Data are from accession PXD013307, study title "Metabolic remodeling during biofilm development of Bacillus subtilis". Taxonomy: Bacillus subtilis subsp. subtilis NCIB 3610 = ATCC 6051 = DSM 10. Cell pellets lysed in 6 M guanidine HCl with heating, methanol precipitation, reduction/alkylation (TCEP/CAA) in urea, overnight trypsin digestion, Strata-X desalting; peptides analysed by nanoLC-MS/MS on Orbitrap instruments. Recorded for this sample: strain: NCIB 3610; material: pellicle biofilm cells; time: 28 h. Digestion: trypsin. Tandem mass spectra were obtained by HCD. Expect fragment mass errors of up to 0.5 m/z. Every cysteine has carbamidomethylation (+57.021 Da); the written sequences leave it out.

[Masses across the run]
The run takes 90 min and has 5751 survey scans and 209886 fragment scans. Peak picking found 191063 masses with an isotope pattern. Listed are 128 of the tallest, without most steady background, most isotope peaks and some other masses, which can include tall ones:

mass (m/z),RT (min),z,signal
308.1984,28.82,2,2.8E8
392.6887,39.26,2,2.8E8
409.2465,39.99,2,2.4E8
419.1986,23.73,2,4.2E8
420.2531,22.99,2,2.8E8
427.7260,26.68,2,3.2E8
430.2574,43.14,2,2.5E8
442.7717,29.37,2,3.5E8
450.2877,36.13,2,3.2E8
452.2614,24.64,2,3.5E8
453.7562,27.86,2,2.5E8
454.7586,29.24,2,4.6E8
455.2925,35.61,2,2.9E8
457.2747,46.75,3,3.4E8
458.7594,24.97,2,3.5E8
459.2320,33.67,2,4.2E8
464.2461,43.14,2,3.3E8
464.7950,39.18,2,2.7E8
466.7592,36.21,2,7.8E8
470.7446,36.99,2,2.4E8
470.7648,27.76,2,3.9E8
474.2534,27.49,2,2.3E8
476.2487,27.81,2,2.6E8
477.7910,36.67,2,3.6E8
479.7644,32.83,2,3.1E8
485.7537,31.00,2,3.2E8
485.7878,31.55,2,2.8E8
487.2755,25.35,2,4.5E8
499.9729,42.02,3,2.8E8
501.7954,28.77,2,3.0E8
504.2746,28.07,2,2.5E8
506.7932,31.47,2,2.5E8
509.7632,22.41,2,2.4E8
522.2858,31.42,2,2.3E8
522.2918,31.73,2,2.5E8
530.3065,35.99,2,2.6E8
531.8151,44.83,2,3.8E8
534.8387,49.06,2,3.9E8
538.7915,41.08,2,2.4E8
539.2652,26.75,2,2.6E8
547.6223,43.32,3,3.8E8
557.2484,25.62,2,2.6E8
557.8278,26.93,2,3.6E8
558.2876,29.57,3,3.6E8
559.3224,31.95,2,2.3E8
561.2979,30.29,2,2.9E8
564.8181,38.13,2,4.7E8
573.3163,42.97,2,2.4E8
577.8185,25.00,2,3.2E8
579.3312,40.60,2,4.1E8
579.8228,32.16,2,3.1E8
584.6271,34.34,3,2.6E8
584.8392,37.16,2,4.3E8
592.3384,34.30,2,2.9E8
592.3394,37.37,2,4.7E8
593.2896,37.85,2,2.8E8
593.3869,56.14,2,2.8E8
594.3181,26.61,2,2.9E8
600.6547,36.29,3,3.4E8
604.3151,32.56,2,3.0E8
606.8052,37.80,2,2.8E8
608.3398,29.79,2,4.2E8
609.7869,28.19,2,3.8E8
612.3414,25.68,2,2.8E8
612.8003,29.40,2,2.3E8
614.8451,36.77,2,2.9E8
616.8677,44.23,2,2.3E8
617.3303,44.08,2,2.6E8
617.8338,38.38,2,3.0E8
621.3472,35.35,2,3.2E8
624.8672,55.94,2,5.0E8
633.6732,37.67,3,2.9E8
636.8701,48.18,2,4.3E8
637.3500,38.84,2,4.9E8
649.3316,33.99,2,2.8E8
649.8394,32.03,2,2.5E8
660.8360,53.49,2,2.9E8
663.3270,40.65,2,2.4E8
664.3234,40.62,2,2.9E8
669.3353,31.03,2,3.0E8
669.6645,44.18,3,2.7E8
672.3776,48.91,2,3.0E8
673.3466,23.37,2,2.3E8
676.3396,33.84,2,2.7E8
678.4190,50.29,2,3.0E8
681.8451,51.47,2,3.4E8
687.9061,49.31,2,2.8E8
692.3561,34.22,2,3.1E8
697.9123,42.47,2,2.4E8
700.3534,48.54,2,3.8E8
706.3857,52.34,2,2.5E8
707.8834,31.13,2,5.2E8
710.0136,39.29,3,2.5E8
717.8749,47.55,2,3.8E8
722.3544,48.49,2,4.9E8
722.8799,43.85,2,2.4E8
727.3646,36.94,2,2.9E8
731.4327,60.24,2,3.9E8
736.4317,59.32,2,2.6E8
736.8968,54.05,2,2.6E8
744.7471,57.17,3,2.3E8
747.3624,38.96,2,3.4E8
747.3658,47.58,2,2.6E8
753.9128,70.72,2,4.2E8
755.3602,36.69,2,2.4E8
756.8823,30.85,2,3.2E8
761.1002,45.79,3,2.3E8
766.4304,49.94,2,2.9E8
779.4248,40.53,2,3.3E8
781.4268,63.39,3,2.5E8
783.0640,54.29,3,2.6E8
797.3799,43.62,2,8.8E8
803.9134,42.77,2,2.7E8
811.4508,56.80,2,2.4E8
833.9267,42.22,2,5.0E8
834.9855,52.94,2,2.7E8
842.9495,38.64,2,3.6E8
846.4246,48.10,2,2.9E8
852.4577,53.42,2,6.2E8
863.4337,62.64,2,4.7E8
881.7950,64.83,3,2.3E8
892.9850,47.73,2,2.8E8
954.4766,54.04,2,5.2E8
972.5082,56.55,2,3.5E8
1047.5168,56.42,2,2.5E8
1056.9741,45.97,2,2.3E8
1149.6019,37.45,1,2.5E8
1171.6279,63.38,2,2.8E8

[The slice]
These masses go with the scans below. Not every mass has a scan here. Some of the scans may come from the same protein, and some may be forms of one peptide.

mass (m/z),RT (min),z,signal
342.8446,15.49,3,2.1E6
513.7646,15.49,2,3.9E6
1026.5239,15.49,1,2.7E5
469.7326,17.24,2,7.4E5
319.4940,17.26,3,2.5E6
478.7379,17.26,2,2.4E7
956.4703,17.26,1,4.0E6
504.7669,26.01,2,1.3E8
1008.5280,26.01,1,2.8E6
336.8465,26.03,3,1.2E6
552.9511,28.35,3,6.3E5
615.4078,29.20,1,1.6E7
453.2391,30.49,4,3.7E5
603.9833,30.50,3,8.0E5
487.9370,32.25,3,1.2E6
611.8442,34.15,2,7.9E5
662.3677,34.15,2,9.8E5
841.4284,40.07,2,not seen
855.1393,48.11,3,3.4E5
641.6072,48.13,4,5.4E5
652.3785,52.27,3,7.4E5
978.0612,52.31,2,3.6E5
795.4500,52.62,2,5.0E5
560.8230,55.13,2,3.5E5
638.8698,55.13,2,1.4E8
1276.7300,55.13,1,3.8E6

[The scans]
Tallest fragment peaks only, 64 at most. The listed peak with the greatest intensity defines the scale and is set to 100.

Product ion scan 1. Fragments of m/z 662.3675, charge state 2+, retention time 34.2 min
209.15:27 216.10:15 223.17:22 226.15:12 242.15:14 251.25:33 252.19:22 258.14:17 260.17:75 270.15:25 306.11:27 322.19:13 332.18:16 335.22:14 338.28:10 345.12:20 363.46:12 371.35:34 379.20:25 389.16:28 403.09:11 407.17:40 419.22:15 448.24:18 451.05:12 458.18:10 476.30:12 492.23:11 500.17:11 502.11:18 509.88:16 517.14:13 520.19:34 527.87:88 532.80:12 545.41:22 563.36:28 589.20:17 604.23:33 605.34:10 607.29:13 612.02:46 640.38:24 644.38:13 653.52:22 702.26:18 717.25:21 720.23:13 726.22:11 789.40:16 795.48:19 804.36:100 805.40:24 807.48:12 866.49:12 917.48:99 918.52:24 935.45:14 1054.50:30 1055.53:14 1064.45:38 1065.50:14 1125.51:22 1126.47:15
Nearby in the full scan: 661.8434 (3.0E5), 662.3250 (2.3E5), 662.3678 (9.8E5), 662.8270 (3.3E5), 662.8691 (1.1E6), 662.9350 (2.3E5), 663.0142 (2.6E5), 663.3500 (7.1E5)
Fragment assignments: 804.36: y7, 917.48: y8, 527.87: y9++, 260.17: y2, 612.02: y11++, 407.17: b4, 1064.45: b10, 520.19: b5, 604.23: y5, 1054.50: y9, 563.36: y10++, 389.16: y3 or b4-H2O, 270.15: b3, 379.20: a4, 918.52: y8 13C, 805.40: y7 13C, 653.52: precursor-H2O++, 1125.51: y10, 717.25: y6, 702.26: b7-H2O, 502.11: b5-H2O, 589.20: b6-H2O, 789.40: b8-H2O, 1126.47: y10 13C, 1065.50: b10 13C, 1055.53: y9 13C, 242.15: y2-H2O or a3, 935.45: b9, 607.29: b6, 517.14: y4, 720.23: b7, 807.48: b8, 500.17: y4-NH3, 492.23: a5, 605.34: y5 13C
Rank 1: TPAHLSLSQELK
Confidence in the match: 99%
Lower-ranked matches: nothing close
Protein: Iron-sulfur cluster assembly protein SufD (sufD, O32165)

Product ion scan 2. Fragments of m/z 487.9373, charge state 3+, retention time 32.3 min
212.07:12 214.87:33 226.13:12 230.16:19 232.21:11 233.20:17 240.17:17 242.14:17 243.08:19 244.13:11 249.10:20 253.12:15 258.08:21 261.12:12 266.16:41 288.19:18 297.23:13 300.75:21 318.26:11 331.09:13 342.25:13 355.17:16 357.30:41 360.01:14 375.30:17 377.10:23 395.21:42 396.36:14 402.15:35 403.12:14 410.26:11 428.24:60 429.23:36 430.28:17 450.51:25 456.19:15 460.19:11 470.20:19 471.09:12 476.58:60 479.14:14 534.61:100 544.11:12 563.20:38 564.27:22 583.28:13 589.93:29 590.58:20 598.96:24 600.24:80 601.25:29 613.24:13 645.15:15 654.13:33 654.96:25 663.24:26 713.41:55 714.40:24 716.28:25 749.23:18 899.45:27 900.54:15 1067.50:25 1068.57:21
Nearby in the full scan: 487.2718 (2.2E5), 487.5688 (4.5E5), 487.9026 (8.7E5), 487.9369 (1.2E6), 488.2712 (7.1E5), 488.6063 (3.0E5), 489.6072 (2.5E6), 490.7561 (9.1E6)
Fragment assignments: 534.61: y8++, 600.24: y4, 713.41: y5, 395.21: b3, 266.16: b2, 357.30: y5++, 563.20: b5, 402.15: y3, 601.25: y4 13C, 899.45: y6, 450.51: y6++, 1067.50: y8, 714.40: y5 13C, 598.96: y9++, 377.10: b3-H2O, 1068.57: y8 13C, 300.75: y4++ or y6+++, 288.19: y2, 749.23: b6, 375.30: b6++, 900.54: y6 13C, 396.36: b3 13C, 583.28: y4-NH3
Rank 1: HQEPAWLK[+70.0419]NLR
Confidence in the match: 90%
Lower-ranked matches: nothing close
Protein: Iron-sulfur cluster assembly protein SufD (sufD, O32165)

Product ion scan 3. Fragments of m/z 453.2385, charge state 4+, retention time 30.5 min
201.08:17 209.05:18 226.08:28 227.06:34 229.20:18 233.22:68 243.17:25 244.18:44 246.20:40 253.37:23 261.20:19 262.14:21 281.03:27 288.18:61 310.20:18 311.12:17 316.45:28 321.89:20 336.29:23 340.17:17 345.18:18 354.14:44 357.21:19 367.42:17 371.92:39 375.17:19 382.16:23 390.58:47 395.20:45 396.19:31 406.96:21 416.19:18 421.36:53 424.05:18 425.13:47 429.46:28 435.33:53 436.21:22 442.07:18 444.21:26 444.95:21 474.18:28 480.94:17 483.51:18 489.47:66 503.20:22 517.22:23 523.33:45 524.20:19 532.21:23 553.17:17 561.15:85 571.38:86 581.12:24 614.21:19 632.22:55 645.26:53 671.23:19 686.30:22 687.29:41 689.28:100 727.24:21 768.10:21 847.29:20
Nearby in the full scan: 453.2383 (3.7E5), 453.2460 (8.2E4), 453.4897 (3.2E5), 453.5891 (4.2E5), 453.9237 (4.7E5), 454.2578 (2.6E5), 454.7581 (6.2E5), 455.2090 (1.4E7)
Fragment assignments: 489.47: y13+++, 523.33: y14+++, 244.18: b2, 226.08: b2-H2O, 581.12: y10++ or b11-H2O++, 503.20: y4, 262.14: y2, 442.07: b4, 345.18: b3, 480.94: y8++
Rank 1: DQTPAHLSLSQELKDK
Confidence in the match: 99%
Lower-ranked matches: nothing close
Protein: Iron-sulfur cluster assembly protein SufD (sufD, O32165)

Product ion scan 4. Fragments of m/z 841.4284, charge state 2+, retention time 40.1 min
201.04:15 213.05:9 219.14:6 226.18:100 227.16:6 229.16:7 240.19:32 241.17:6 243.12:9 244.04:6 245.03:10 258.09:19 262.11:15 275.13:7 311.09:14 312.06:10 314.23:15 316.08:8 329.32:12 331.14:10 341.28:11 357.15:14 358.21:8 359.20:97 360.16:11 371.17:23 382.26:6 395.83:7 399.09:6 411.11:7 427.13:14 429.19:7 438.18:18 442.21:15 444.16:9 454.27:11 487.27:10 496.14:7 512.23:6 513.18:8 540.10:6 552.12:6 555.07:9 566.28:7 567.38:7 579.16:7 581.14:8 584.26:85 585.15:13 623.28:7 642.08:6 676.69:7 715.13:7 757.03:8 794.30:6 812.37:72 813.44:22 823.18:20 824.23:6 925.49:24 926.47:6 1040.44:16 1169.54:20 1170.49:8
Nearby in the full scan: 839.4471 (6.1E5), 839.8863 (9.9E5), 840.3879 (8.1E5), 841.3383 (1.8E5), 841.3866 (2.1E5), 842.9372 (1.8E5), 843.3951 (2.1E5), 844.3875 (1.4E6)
Fragment assignments: 359.20: y3, 584.26: y5, 812.37: y7, 925.49: y8, 813.44: y7 13C, 1169.54: y10, 1040.44: y9, 262.11: y2, 314.23: b3, 442.21: b4, 585.15: y5 13C, 360.16: y3 13C, 454.27: y8-H2O++, 487.27: y4, 245.03: y2-NH3, 513.18: b5, 1170.49: y10 13C, 496.14: b5-NH3, 566.28: y5-H2O, 794.30: y7-H2O, 926.47: y8 13C
Rank 1: ALEQAEDLPMPKPDK
Confidence in the match: 99%
Lower-ranked matches: nothing close
Protein: Iron-sulfur cluster assembly protein SufD (sufD, O32165)

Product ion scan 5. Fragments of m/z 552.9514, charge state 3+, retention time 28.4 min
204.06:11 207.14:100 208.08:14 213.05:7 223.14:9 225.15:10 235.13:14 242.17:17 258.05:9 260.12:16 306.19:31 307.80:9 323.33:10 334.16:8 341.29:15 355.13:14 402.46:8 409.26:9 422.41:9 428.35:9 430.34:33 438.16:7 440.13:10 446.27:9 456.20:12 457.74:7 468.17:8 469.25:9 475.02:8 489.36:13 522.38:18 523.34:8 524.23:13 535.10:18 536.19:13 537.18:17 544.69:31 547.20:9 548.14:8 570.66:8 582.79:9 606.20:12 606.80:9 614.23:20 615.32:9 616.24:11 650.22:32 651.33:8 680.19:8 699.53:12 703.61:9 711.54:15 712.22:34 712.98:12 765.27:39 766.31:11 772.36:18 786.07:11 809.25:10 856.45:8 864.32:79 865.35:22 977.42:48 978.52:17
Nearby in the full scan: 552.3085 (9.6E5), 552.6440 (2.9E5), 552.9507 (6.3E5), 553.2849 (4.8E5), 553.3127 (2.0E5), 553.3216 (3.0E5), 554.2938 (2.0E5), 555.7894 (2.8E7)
Fragment assignments: 207.14: a2, 712.22: y11++, 614.23: y5, 522.38: b8++, 242.17: y2-H2O, 260.12: y2, 235.13: b2, 524.23: y12+++, 699.53: b11++, 606.20: b10++, 446.27: y3, 307.80: y5++, 615.32: y5 13C, 547.20: precursor-H2O+++, 570.66: b9++, 475.02: y11+++, 457.74: b7++
Rank 1: SFSEK[+70.0419]HQEPAWLK
Confidence in the match: 75%
Lower-ranked matches: nothing close
Protein: Iron-sulfur cluster assembly protein SufD (sufD, O32165), if the peptide is right

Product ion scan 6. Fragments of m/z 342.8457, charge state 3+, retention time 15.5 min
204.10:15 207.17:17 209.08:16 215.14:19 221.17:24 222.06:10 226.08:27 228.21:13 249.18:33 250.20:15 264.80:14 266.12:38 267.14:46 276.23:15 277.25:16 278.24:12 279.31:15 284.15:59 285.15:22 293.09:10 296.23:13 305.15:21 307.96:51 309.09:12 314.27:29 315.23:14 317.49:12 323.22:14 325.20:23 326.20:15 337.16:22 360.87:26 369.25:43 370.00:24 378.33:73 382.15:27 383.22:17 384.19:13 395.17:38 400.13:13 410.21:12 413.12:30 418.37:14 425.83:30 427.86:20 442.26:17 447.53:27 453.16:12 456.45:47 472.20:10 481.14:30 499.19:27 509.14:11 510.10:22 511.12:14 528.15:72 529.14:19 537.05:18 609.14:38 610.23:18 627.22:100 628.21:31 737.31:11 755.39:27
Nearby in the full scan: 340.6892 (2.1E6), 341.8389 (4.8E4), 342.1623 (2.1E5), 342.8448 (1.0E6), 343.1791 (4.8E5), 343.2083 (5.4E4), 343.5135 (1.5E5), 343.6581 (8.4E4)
Fragment assignments: 627.22: y5, 378.33: y6++, 528.15: y4, 284.15: y2, 307.96: b6++, 456.45: y8++, 266.12: y2-H2O, 628.21: y5 13C, 413.12: y3, 314.27: y5++, 499.19: b5, 382.15: b4-H2O, 755.39: y6, 427.86: y7++, 529.14: y4 13C, 264.80: y4++, 400.13: b4
Rank 1: DGVKVDEHK
Confidence in the match: 99%
Lower-ranked matches: nothing close
Protein: Iron-sulfur cluster assembly protein SufD (sufD, O32165)

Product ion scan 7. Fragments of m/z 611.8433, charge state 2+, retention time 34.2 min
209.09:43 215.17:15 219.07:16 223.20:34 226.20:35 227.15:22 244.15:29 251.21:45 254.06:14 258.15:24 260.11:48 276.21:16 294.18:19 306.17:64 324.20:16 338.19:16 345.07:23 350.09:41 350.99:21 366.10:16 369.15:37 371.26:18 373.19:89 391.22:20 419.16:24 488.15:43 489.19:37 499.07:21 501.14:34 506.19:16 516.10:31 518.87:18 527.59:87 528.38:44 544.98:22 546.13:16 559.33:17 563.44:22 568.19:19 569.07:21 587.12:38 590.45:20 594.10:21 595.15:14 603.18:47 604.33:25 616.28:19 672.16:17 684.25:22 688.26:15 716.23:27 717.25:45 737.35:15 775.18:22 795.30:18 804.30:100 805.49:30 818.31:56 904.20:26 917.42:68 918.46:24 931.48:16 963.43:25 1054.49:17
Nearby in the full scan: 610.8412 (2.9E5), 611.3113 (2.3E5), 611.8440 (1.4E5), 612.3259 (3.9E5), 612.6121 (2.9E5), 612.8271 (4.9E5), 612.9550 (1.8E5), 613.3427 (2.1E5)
Compared with scan 1, this peptide measures about 101.05 Da lighter. The two peak together, so the shorter may have broken off the longer in the ion source. Shared peaks include that scan's y2, y6, y7, y8, y9, y9++ and y10++. Shifted by that mass: scan 1's b4 to 306.17 (b3 here), b5 to 419.16 (b4 here), b6 to 506.19 (b5 here), b10 to 963.43 (b9 here).
Fragment assignments: 804.30: y7, 527.59: y9++, 917.42: y8, 306.17: b3, 260.11: y2, 603.18: precursor-H2O++, 717.25: y6, 488.15: b5-H2O, 805.49: y7 13C, 963.43: b9, 918.46: y8 13C, 419.16: b4, 563.44: y10++, 391.22: a4, 1054.49: y9, 506.19: b5, 688.26: b7-H2O
Rank 1: PAHLSLSQELK
Confidence in the match: 99%
Lower-ranked matches: nothing close
Protein: Iron-sulfur cluster assembly protein SufD (sufD, O32165)

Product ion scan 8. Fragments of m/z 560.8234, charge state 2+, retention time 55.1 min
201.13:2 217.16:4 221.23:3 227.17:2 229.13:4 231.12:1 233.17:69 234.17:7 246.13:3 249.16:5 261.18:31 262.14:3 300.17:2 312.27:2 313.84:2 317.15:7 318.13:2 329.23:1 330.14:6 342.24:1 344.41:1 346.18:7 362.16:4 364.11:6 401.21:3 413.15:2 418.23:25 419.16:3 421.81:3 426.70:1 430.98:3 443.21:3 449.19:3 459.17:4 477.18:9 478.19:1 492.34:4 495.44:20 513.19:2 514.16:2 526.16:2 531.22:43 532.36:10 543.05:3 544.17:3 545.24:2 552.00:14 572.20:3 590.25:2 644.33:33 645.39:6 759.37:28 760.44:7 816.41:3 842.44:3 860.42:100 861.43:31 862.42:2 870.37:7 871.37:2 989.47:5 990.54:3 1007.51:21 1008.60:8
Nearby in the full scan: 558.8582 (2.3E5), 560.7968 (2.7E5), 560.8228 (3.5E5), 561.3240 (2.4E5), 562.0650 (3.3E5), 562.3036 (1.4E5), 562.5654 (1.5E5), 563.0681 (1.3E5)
Fragment assignments: 860.42: y8, 233.17: a2, 531.22: y5, 644.33: y6, 861.43: y8 13C, 261.18: b2, 759.37: y7, 418.23: y4, 1007.51: y9, 495.44: y9-H2O++, 552.00: precursor-H2O++, 532.36: y5 13C, 477.18: b4, 1008.60: y9 13C, 760.44: y7 13C, 317.15: y3, 645.39: y6 13C, 989.47: y9-H2O, 229.13: y2-NH3, 362.16: b3, 459.17: b4-H2O, 449.19: a4, 246.13: y2, 419.16: y4 13C, 842.44: y8-H2O, 572.20: b5-H2O, 401.21: y4-NH3, 590.25: b5, 300.17: y3-NH3, 478.19: b4 13C
Rank 1: IFTDILTAAR
Confidence in the match: 99%
Lower-ranked matches: nothing close
Protein: Iron-sulfur cluster assembly protein SufD (sufD, O32165)

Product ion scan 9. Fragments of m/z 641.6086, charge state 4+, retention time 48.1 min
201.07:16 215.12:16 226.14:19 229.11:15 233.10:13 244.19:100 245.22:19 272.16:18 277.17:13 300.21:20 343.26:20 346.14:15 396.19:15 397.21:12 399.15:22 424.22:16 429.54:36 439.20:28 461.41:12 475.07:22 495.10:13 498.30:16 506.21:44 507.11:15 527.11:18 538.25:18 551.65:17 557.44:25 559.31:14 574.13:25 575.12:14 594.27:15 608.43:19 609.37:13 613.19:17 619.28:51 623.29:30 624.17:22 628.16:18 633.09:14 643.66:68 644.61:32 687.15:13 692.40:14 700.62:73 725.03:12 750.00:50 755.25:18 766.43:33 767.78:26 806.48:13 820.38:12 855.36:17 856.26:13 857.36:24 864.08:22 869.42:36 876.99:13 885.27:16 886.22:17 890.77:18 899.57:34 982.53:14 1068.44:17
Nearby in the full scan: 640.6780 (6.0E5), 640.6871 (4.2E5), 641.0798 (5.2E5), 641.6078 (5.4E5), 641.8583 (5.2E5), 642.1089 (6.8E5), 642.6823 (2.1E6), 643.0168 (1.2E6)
Fragment assignments: 244.19: y2, 700.62: b13++, 643.66: b12++, 619.28: y5, 750.00: b14++, 506.21: y4, 429.54: b12+++, 899.57: b18++, 766.43: y6, 557.44: y16+++ or b16+++, 864.08: b17++, 343.26: y3, 608.43: b11++, 226.14: y2-H2O, 215.12: b2, 507.11: y4 13C
Rank 1: VDEHKLTALHAALVNGGAFLYVPK
Confidence in the match: 99%
Lower-ranked matches: nothing close
Protein: Iron-sulfur cluster assembly protein SufD (sufD, O32165)

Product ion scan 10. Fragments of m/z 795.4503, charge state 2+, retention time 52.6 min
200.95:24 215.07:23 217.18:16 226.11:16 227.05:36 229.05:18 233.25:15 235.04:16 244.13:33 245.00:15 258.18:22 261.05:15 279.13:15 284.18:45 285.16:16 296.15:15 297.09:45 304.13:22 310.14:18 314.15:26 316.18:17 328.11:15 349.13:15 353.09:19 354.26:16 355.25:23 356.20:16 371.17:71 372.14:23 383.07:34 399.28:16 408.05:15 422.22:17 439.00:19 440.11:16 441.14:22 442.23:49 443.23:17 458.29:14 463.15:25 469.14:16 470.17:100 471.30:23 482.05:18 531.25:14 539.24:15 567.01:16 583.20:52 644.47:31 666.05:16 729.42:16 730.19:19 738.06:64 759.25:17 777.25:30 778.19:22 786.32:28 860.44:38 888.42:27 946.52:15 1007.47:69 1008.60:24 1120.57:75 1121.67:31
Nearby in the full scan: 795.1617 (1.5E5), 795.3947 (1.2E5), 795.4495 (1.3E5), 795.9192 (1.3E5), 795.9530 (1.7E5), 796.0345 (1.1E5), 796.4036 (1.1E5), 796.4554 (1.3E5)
Compared with scan 8, this peptide measures about 469.25 Da heavier. Shared peaks include that scan's y5, y6, y7, y8 and y9. Shifted by that mass: that scan's b4 to 946.52 (b8 here).
Fragment assignments: 470.17: b4, 1120.57: y10, 371.17: b3, 1007.47: y9, 738.06: y13++, 583.20: b5, 442.23: a4, 297.09: b2-NH3, 860.44: y8, 1121.67: y10 13C, 644.47: y6, 786.32: precursor-H2O++, 314.15: b2, 1008.60: y9 13C, 372.14: b3 13C, 471.30: b4 13C, 353.09: b3-H2O, 229.05: y2-NH3, 759.25: y7, 296.15: b2-H2O, 946.52: b8, 531.25: y5
Rank 1: DK[+70.0419]GVIFTDILTAAR
Confidence in the match: 65%
Lower-ranked matches: nothing close
Protein: Iron-sulfur cluster assembly protein SufD (sufD, O32165), if the peptide is right

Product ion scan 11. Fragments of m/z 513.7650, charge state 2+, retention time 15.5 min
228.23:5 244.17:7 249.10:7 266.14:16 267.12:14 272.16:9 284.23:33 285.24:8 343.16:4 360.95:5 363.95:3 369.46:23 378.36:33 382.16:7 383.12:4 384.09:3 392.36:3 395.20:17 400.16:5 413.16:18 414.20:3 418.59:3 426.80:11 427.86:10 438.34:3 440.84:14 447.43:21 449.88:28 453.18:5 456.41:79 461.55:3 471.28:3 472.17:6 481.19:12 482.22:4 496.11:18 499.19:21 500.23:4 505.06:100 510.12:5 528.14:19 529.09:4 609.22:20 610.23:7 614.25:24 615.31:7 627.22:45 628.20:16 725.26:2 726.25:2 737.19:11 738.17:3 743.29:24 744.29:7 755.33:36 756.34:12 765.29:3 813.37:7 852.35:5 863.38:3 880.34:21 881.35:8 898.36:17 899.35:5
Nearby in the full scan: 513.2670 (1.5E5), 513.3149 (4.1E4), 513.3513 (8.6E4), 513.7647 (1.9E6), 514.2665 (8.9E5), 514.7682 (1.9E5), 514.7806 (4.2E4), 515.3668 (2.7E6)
The same neutral mass as scan 6, at another charge and at about the same time. Recurring here: scan 6's b5, y2, y3, y4, y5, y6, y6++ and y8++.
Fragment assignments: 505.06: precursor-H2O++, 456.41: y8++, 627.22: y5, 755.33: y6, 378.36: y6++, 284.23: y2, 614.25: b6, 743.29: b7, 880.34: b8, 499.19: b5, 609.22: y5-H2O, 528.14: y4, 413.16: y3, 395.20: y3-H2O, 266.14: y2-H2O, 628.20: y5 13C, 440.84: b8++, 756.34: y6 13C, 481.19: b5-H2O, 272.16: b3, 881.35: b8 13C, 244.17: a3, 615.31: b6 13C, 744.29: b7 13C, 382.16: b4-H2O, 852.35: a8, 400.16: b4, 510.12: y4-H2O, 500.23: b5 13C, 529.09: y4 13C, 414.20: y3 13C, 471.28: a5, 863.38: b8-NH3, 725.26: b7-H2O
Rank 1: DGVKVDEHK
Confidence in the match: 99%
Lower-ranked matches: nothing close
Protein: Iron-sulfur cluster assembly protein SufD (sufD, O32165)

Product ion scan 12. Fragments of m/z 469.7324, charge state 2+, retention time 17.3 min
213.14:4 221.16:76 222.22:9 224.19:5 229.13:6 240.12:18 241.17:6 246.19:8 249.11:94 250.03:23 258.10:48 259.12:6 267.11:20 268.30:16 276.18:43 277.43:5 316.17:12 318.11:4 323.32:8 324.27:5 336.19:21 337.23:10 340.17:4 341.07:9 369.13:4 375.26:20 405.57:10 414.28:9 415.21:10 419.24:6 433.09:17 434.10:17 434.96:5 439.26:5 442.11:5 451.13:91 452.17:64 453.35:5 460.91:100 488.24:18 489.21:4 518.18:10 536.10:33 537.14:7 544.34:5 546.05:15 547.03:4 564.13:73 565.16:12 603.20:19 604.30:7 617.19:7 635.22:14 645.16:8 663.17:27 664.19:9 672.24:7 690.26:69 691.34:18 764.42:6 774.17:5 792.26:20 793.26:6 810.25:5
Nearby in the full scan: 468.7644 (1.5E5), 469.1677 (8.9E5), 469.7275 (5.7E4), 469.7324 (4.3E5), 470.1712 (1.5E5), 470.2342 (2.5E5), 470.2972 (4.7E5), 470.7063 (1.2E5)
Fragment assignments: 460.91: precursor-H2O++, 249.11: b2, 451.13: b4, 221.16: a2, 564.13: b5, 690.26: y6, 276.18: y2, 663.17: b6, 336.19: b3, 375.26: y3, 792.26: b7, 603.20: y5, 691.34: y6 13C, 488.24: y4, 433.09: b4-H2O, 546.05: b5-H2O, 565.16: b5 13C, 664.19: b6 13C, 414.28: y7++, 645.16: b6-H2O, 672.24: y6-H2O, 604.30: y5 13C, 793.26: b7 13C, 774.17: b7-H2O, 810.25: y7-NH3, 489.21: y4 13C, 547.03: b5-H2O 13C, 318.11: b3-H2O
Rank 1: E[-18.0106]HSDLVEK
Confidence in the match: 55%
Lower-ranked matches: EHS[-18.0106]DLVEK (30%)
Protein: Iron-sulfur cluster assembly protein SufD (sufD, O32165)

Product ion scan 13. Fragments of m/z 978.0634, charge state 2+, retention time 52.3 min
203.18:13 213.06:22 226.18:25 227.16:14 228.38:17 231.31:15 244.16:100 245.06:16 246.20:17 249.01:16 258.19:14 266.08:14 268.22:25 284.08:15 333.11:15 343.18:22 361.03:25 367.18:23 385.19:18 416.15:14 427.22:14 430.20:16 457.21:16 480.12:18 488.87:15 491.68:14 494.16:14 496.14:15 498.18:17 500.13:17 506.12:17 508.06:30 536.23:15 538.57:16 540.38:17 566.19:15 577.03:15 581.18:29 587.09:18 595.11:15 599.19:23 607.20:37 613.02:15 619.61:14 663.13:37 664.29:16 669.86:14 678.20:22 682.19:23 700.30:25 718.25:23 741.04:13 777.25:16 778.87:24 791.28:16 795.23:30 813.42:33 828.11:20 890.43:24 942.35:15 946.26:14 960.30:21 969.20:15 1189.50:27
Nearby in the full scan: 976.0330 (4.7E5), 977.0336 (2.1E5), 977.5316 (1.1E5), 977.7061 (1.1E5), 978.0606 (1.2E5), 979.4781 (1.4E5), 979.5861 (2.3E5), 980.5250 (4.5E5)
Compared with scan 9, the neutral mass is about 608.29 Da lighter. Recurring here: that scan's y2, y3 and y4.
Fragment assignments: 244.16: y2, 607.20: b6, 508.06: a5, 1189.50: b13, 890.43: b9, 778.87: y15++, 343.18: y3, 678.20: b7, 506.12: y4, 791.28: b8, 536.23: b5, 969.20: precursor-H2O++, 258.19: a3
Rank 1: LTALHAALVNGGAFLYVPK
Confidence in the match: 99%
Lower-ranked matches: nothing close
Protein: Iron-sulfur cluster assembly protein SufD (sufD, O32165)

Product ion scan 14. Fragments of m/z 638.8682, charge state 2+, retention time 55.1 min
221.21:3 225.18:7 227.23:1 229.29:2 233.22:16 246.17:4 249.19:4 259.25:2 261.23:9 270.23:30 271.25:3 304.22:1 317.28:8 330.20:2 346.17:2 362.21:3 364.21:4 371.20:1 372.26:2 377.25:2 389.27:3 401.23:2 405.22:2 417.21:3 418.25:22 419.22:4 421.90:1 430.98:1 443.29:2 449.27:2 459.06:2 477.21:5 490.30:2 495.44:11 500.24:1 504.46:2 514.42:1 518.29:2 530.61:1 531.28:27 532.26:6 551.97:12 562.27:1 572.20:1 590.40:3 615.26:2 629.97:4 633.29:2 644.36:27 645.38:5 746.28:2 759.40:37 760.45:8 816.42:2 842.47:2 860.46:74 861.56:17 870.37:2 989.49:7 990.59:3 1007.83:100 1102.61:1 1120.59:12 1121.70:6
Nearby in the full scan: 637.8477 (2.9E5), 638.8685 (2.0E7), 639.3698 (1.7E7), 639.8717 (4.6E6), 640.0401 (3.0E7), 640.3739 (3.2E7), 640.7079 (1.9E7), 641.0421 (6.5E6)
Relative to scan 8, this peptide measures about 156.09 Da heavier. The two peak together, so the shorter may have broken off the longer in the ion source. The peaks in common include that scan's y2, y3, y4, y5, y6, y7 and y8. Shifted by that mass: that scan's b2 to 417.21 (b4 here), b3 to 518.29 (b5 here), b4 to 633.29 (b6 here).
Fragment assignments: 860.46: y8, 759.40: y7, 270.23: b3, 531.28: y5, 644.36: y6, 418.25: y4, 861.56: y8 13C, 1120.59: y10, 551.97: y10-H2O++, 495.44: y9-H2O++, 760.45: y7 13C, 317.28: y3, 989.49: y9-H2O, 1121.70: y10 13C, 532.26: y5 13C, 645.38: y6 13C, 629.97: precursor-H2O++, 246.17: y2, 419.22: y4 13C, 389.27: a4, 417.21: b4, 842.47: y8-H2O, 401.23: y4-NH3, 518.29: b5, 633.29: b6
Rank 1: GVIFTDILTAAR
Confidence in the match: 99%
Lower-ranked matches: nothing close
Protein: Iron-sulfur cluster assembly protein SufD (sufD, O32165)

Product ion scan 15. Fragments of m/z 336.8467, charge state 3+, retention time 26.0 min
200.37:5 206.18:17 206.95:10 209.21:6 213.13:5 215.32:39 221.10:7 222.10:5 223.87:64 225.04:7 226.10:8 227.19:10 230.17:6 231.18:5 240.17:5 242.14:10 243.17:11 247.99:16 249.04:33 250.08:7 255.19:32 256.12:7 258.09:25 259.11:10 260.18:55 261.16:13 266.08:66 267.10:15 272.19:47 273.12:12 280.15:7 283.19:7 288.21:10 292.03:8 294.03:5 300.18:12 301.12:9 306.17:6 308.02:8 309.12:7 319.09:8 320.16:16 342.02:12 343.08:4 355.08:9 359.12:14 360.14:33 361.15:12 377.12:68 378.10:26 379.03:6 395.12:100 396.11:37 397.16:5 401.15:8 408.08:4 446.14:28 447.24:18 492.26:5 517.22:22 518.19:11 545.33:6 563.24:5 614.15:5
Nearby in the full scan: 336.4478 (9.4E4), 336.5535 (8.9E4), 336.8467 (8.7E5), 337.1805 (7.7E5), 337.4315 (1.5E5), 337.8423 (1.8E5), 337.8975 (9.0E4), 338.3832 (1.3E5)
Against scan 2, the neutral mass is about 453.27 Da lighter. The peaks in common include scan 2's b2, b3 and b5. Shifted by that mass: scan 2's y5 to 260.18 (y2 here), y6 to 446.14 (y3 here).
Fragment assignments: 395.12: b3, 377.12: b3-H2O, 266.08: b2, 260.18: y2, 396.11: b3 13C, 249.04: b2-NH3, 446.14: y3, 517.22: y4, 243.17: y2-NH3, 518.19: y4 13C, 242.14: y2-H2O, 492.26: b4, 563.24: b5
Rank 1: HQEPAWLK
Confidence in the match: 95%
Lower-ranked matches: nothing close
Protein: Iron-sulfur cluster assembly protein SufD (sufD, O32165)

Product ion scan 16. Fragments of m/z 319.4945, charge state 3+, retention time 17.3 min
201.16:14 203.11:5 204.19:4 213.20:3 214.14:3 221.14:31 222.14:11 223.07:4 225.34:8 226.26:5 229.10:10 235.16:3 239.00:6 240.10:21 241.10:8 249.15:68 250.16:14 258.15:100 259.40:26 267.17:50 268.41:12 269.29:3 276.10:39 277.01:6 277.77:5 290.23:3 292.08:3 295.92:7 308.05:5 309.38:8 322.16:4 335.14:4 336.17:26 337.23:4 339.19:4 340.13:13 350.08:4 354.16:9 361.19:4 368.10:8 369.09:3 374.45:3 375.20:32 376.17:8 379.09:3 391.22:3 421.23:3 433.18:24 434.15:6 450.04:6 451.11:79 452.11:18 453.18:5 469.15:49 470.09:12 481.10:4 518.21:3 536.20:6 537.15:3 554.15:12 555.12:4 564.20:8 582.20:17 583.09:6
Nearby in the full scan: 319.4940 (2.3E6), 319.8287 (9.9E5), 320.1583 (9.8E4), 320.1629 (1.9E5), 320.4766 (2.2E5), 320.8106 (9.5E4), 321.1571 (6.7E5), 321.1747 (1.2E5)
Fragment assignments: 258.15: y2-H2O, 267.17: b2, 469.15: b4, 276.10: y2, 375.20: y3, 582.20: b5, 470.09: b4 13C, 354.16: b3, 376.17: y3 13C, 583.09: b5 13C
Rank 1: EHSDLVEK
Confidence in the match: 98%
Lower-ranked matches: nothing close
Protein: Iron-sulfur cluster assembly protein SufD (sufD, O32165)

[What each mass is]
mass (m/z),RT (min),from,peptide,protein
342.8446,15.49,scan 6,DGVKVDEHK,sufD
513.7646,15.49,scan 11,DGVKVDEHK,sufD
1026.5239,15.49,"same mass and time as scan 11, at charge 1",DGVKVDEHK,sufD
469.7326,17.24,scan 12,E[-18.0106]HSDLVEK (site uncertain),sufD
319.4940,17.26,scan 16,EHSDLVEK,sufD
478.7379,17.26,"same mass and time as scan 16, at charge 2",EHSDLVEK,sufD
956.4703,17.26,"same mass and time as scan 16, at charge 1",EHSDLVEK,sufD
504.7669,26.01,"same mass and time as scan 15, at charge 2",HQEPAWLK,sufD
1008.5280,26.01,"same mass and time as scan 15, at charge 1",HQEPAWLK,sufD
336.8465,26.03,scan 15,HQEPAWLK,sufD
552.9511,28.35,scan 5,SFSEK[+70.0419]HQEPAWLK (uncertain),"sufD, if the peptide is right"
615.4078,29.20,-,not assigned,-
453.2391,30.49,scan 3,DQTPAHLSLSQELKDK,sufD
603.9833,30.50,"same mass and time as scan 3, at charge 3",DQTPAHLSLSQELKDK,sufD
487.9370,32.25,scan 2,HQEPAWLK[+70.0419]NLR,sufD
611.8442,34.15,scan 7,PAHLSLSQELK,sufD
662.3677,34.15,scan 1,TPAHLSLSQELK,sufD
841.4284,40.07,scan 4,ALEQAEDLPMPKPDK,sufD
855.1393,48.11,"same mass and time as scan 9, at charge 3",VDEHKLTALHAALVNGGAFLYVPK,sufD
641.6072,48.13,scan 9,VDEHKLTALHAALVNGGAFLYVPK,sufD
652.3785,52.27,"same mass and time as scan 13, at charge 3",LTALHAALVNGGAFLYVPK,sufD
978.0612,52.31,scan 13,LTALHAALVNGGAFLYVPK,sufD
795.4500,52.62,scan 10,DK[+70.0419]GVIFTDILTAAR (uncertain),"sufD, if the peptide is right"
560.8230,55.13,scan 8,IFTDILTAAR,sufD
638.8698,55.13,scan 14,GVIFTDILTAAR,sufD
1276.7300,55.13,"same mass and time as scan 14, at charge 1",GVIFTDILTAAR,sufD

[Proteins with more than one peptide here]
- Scans 1, 2, 3, 4, 6, 7, 8, 9, 11, 12, 13, 14, 15 and 16: 12 peptides of Iron-sulfur cluster assembly protein SufD (sufD, O32165). These scans cover residues 21-31, 34-48, 97-132 and 137-164 of its 437 residues. Scans 5 and 10 may belong here too.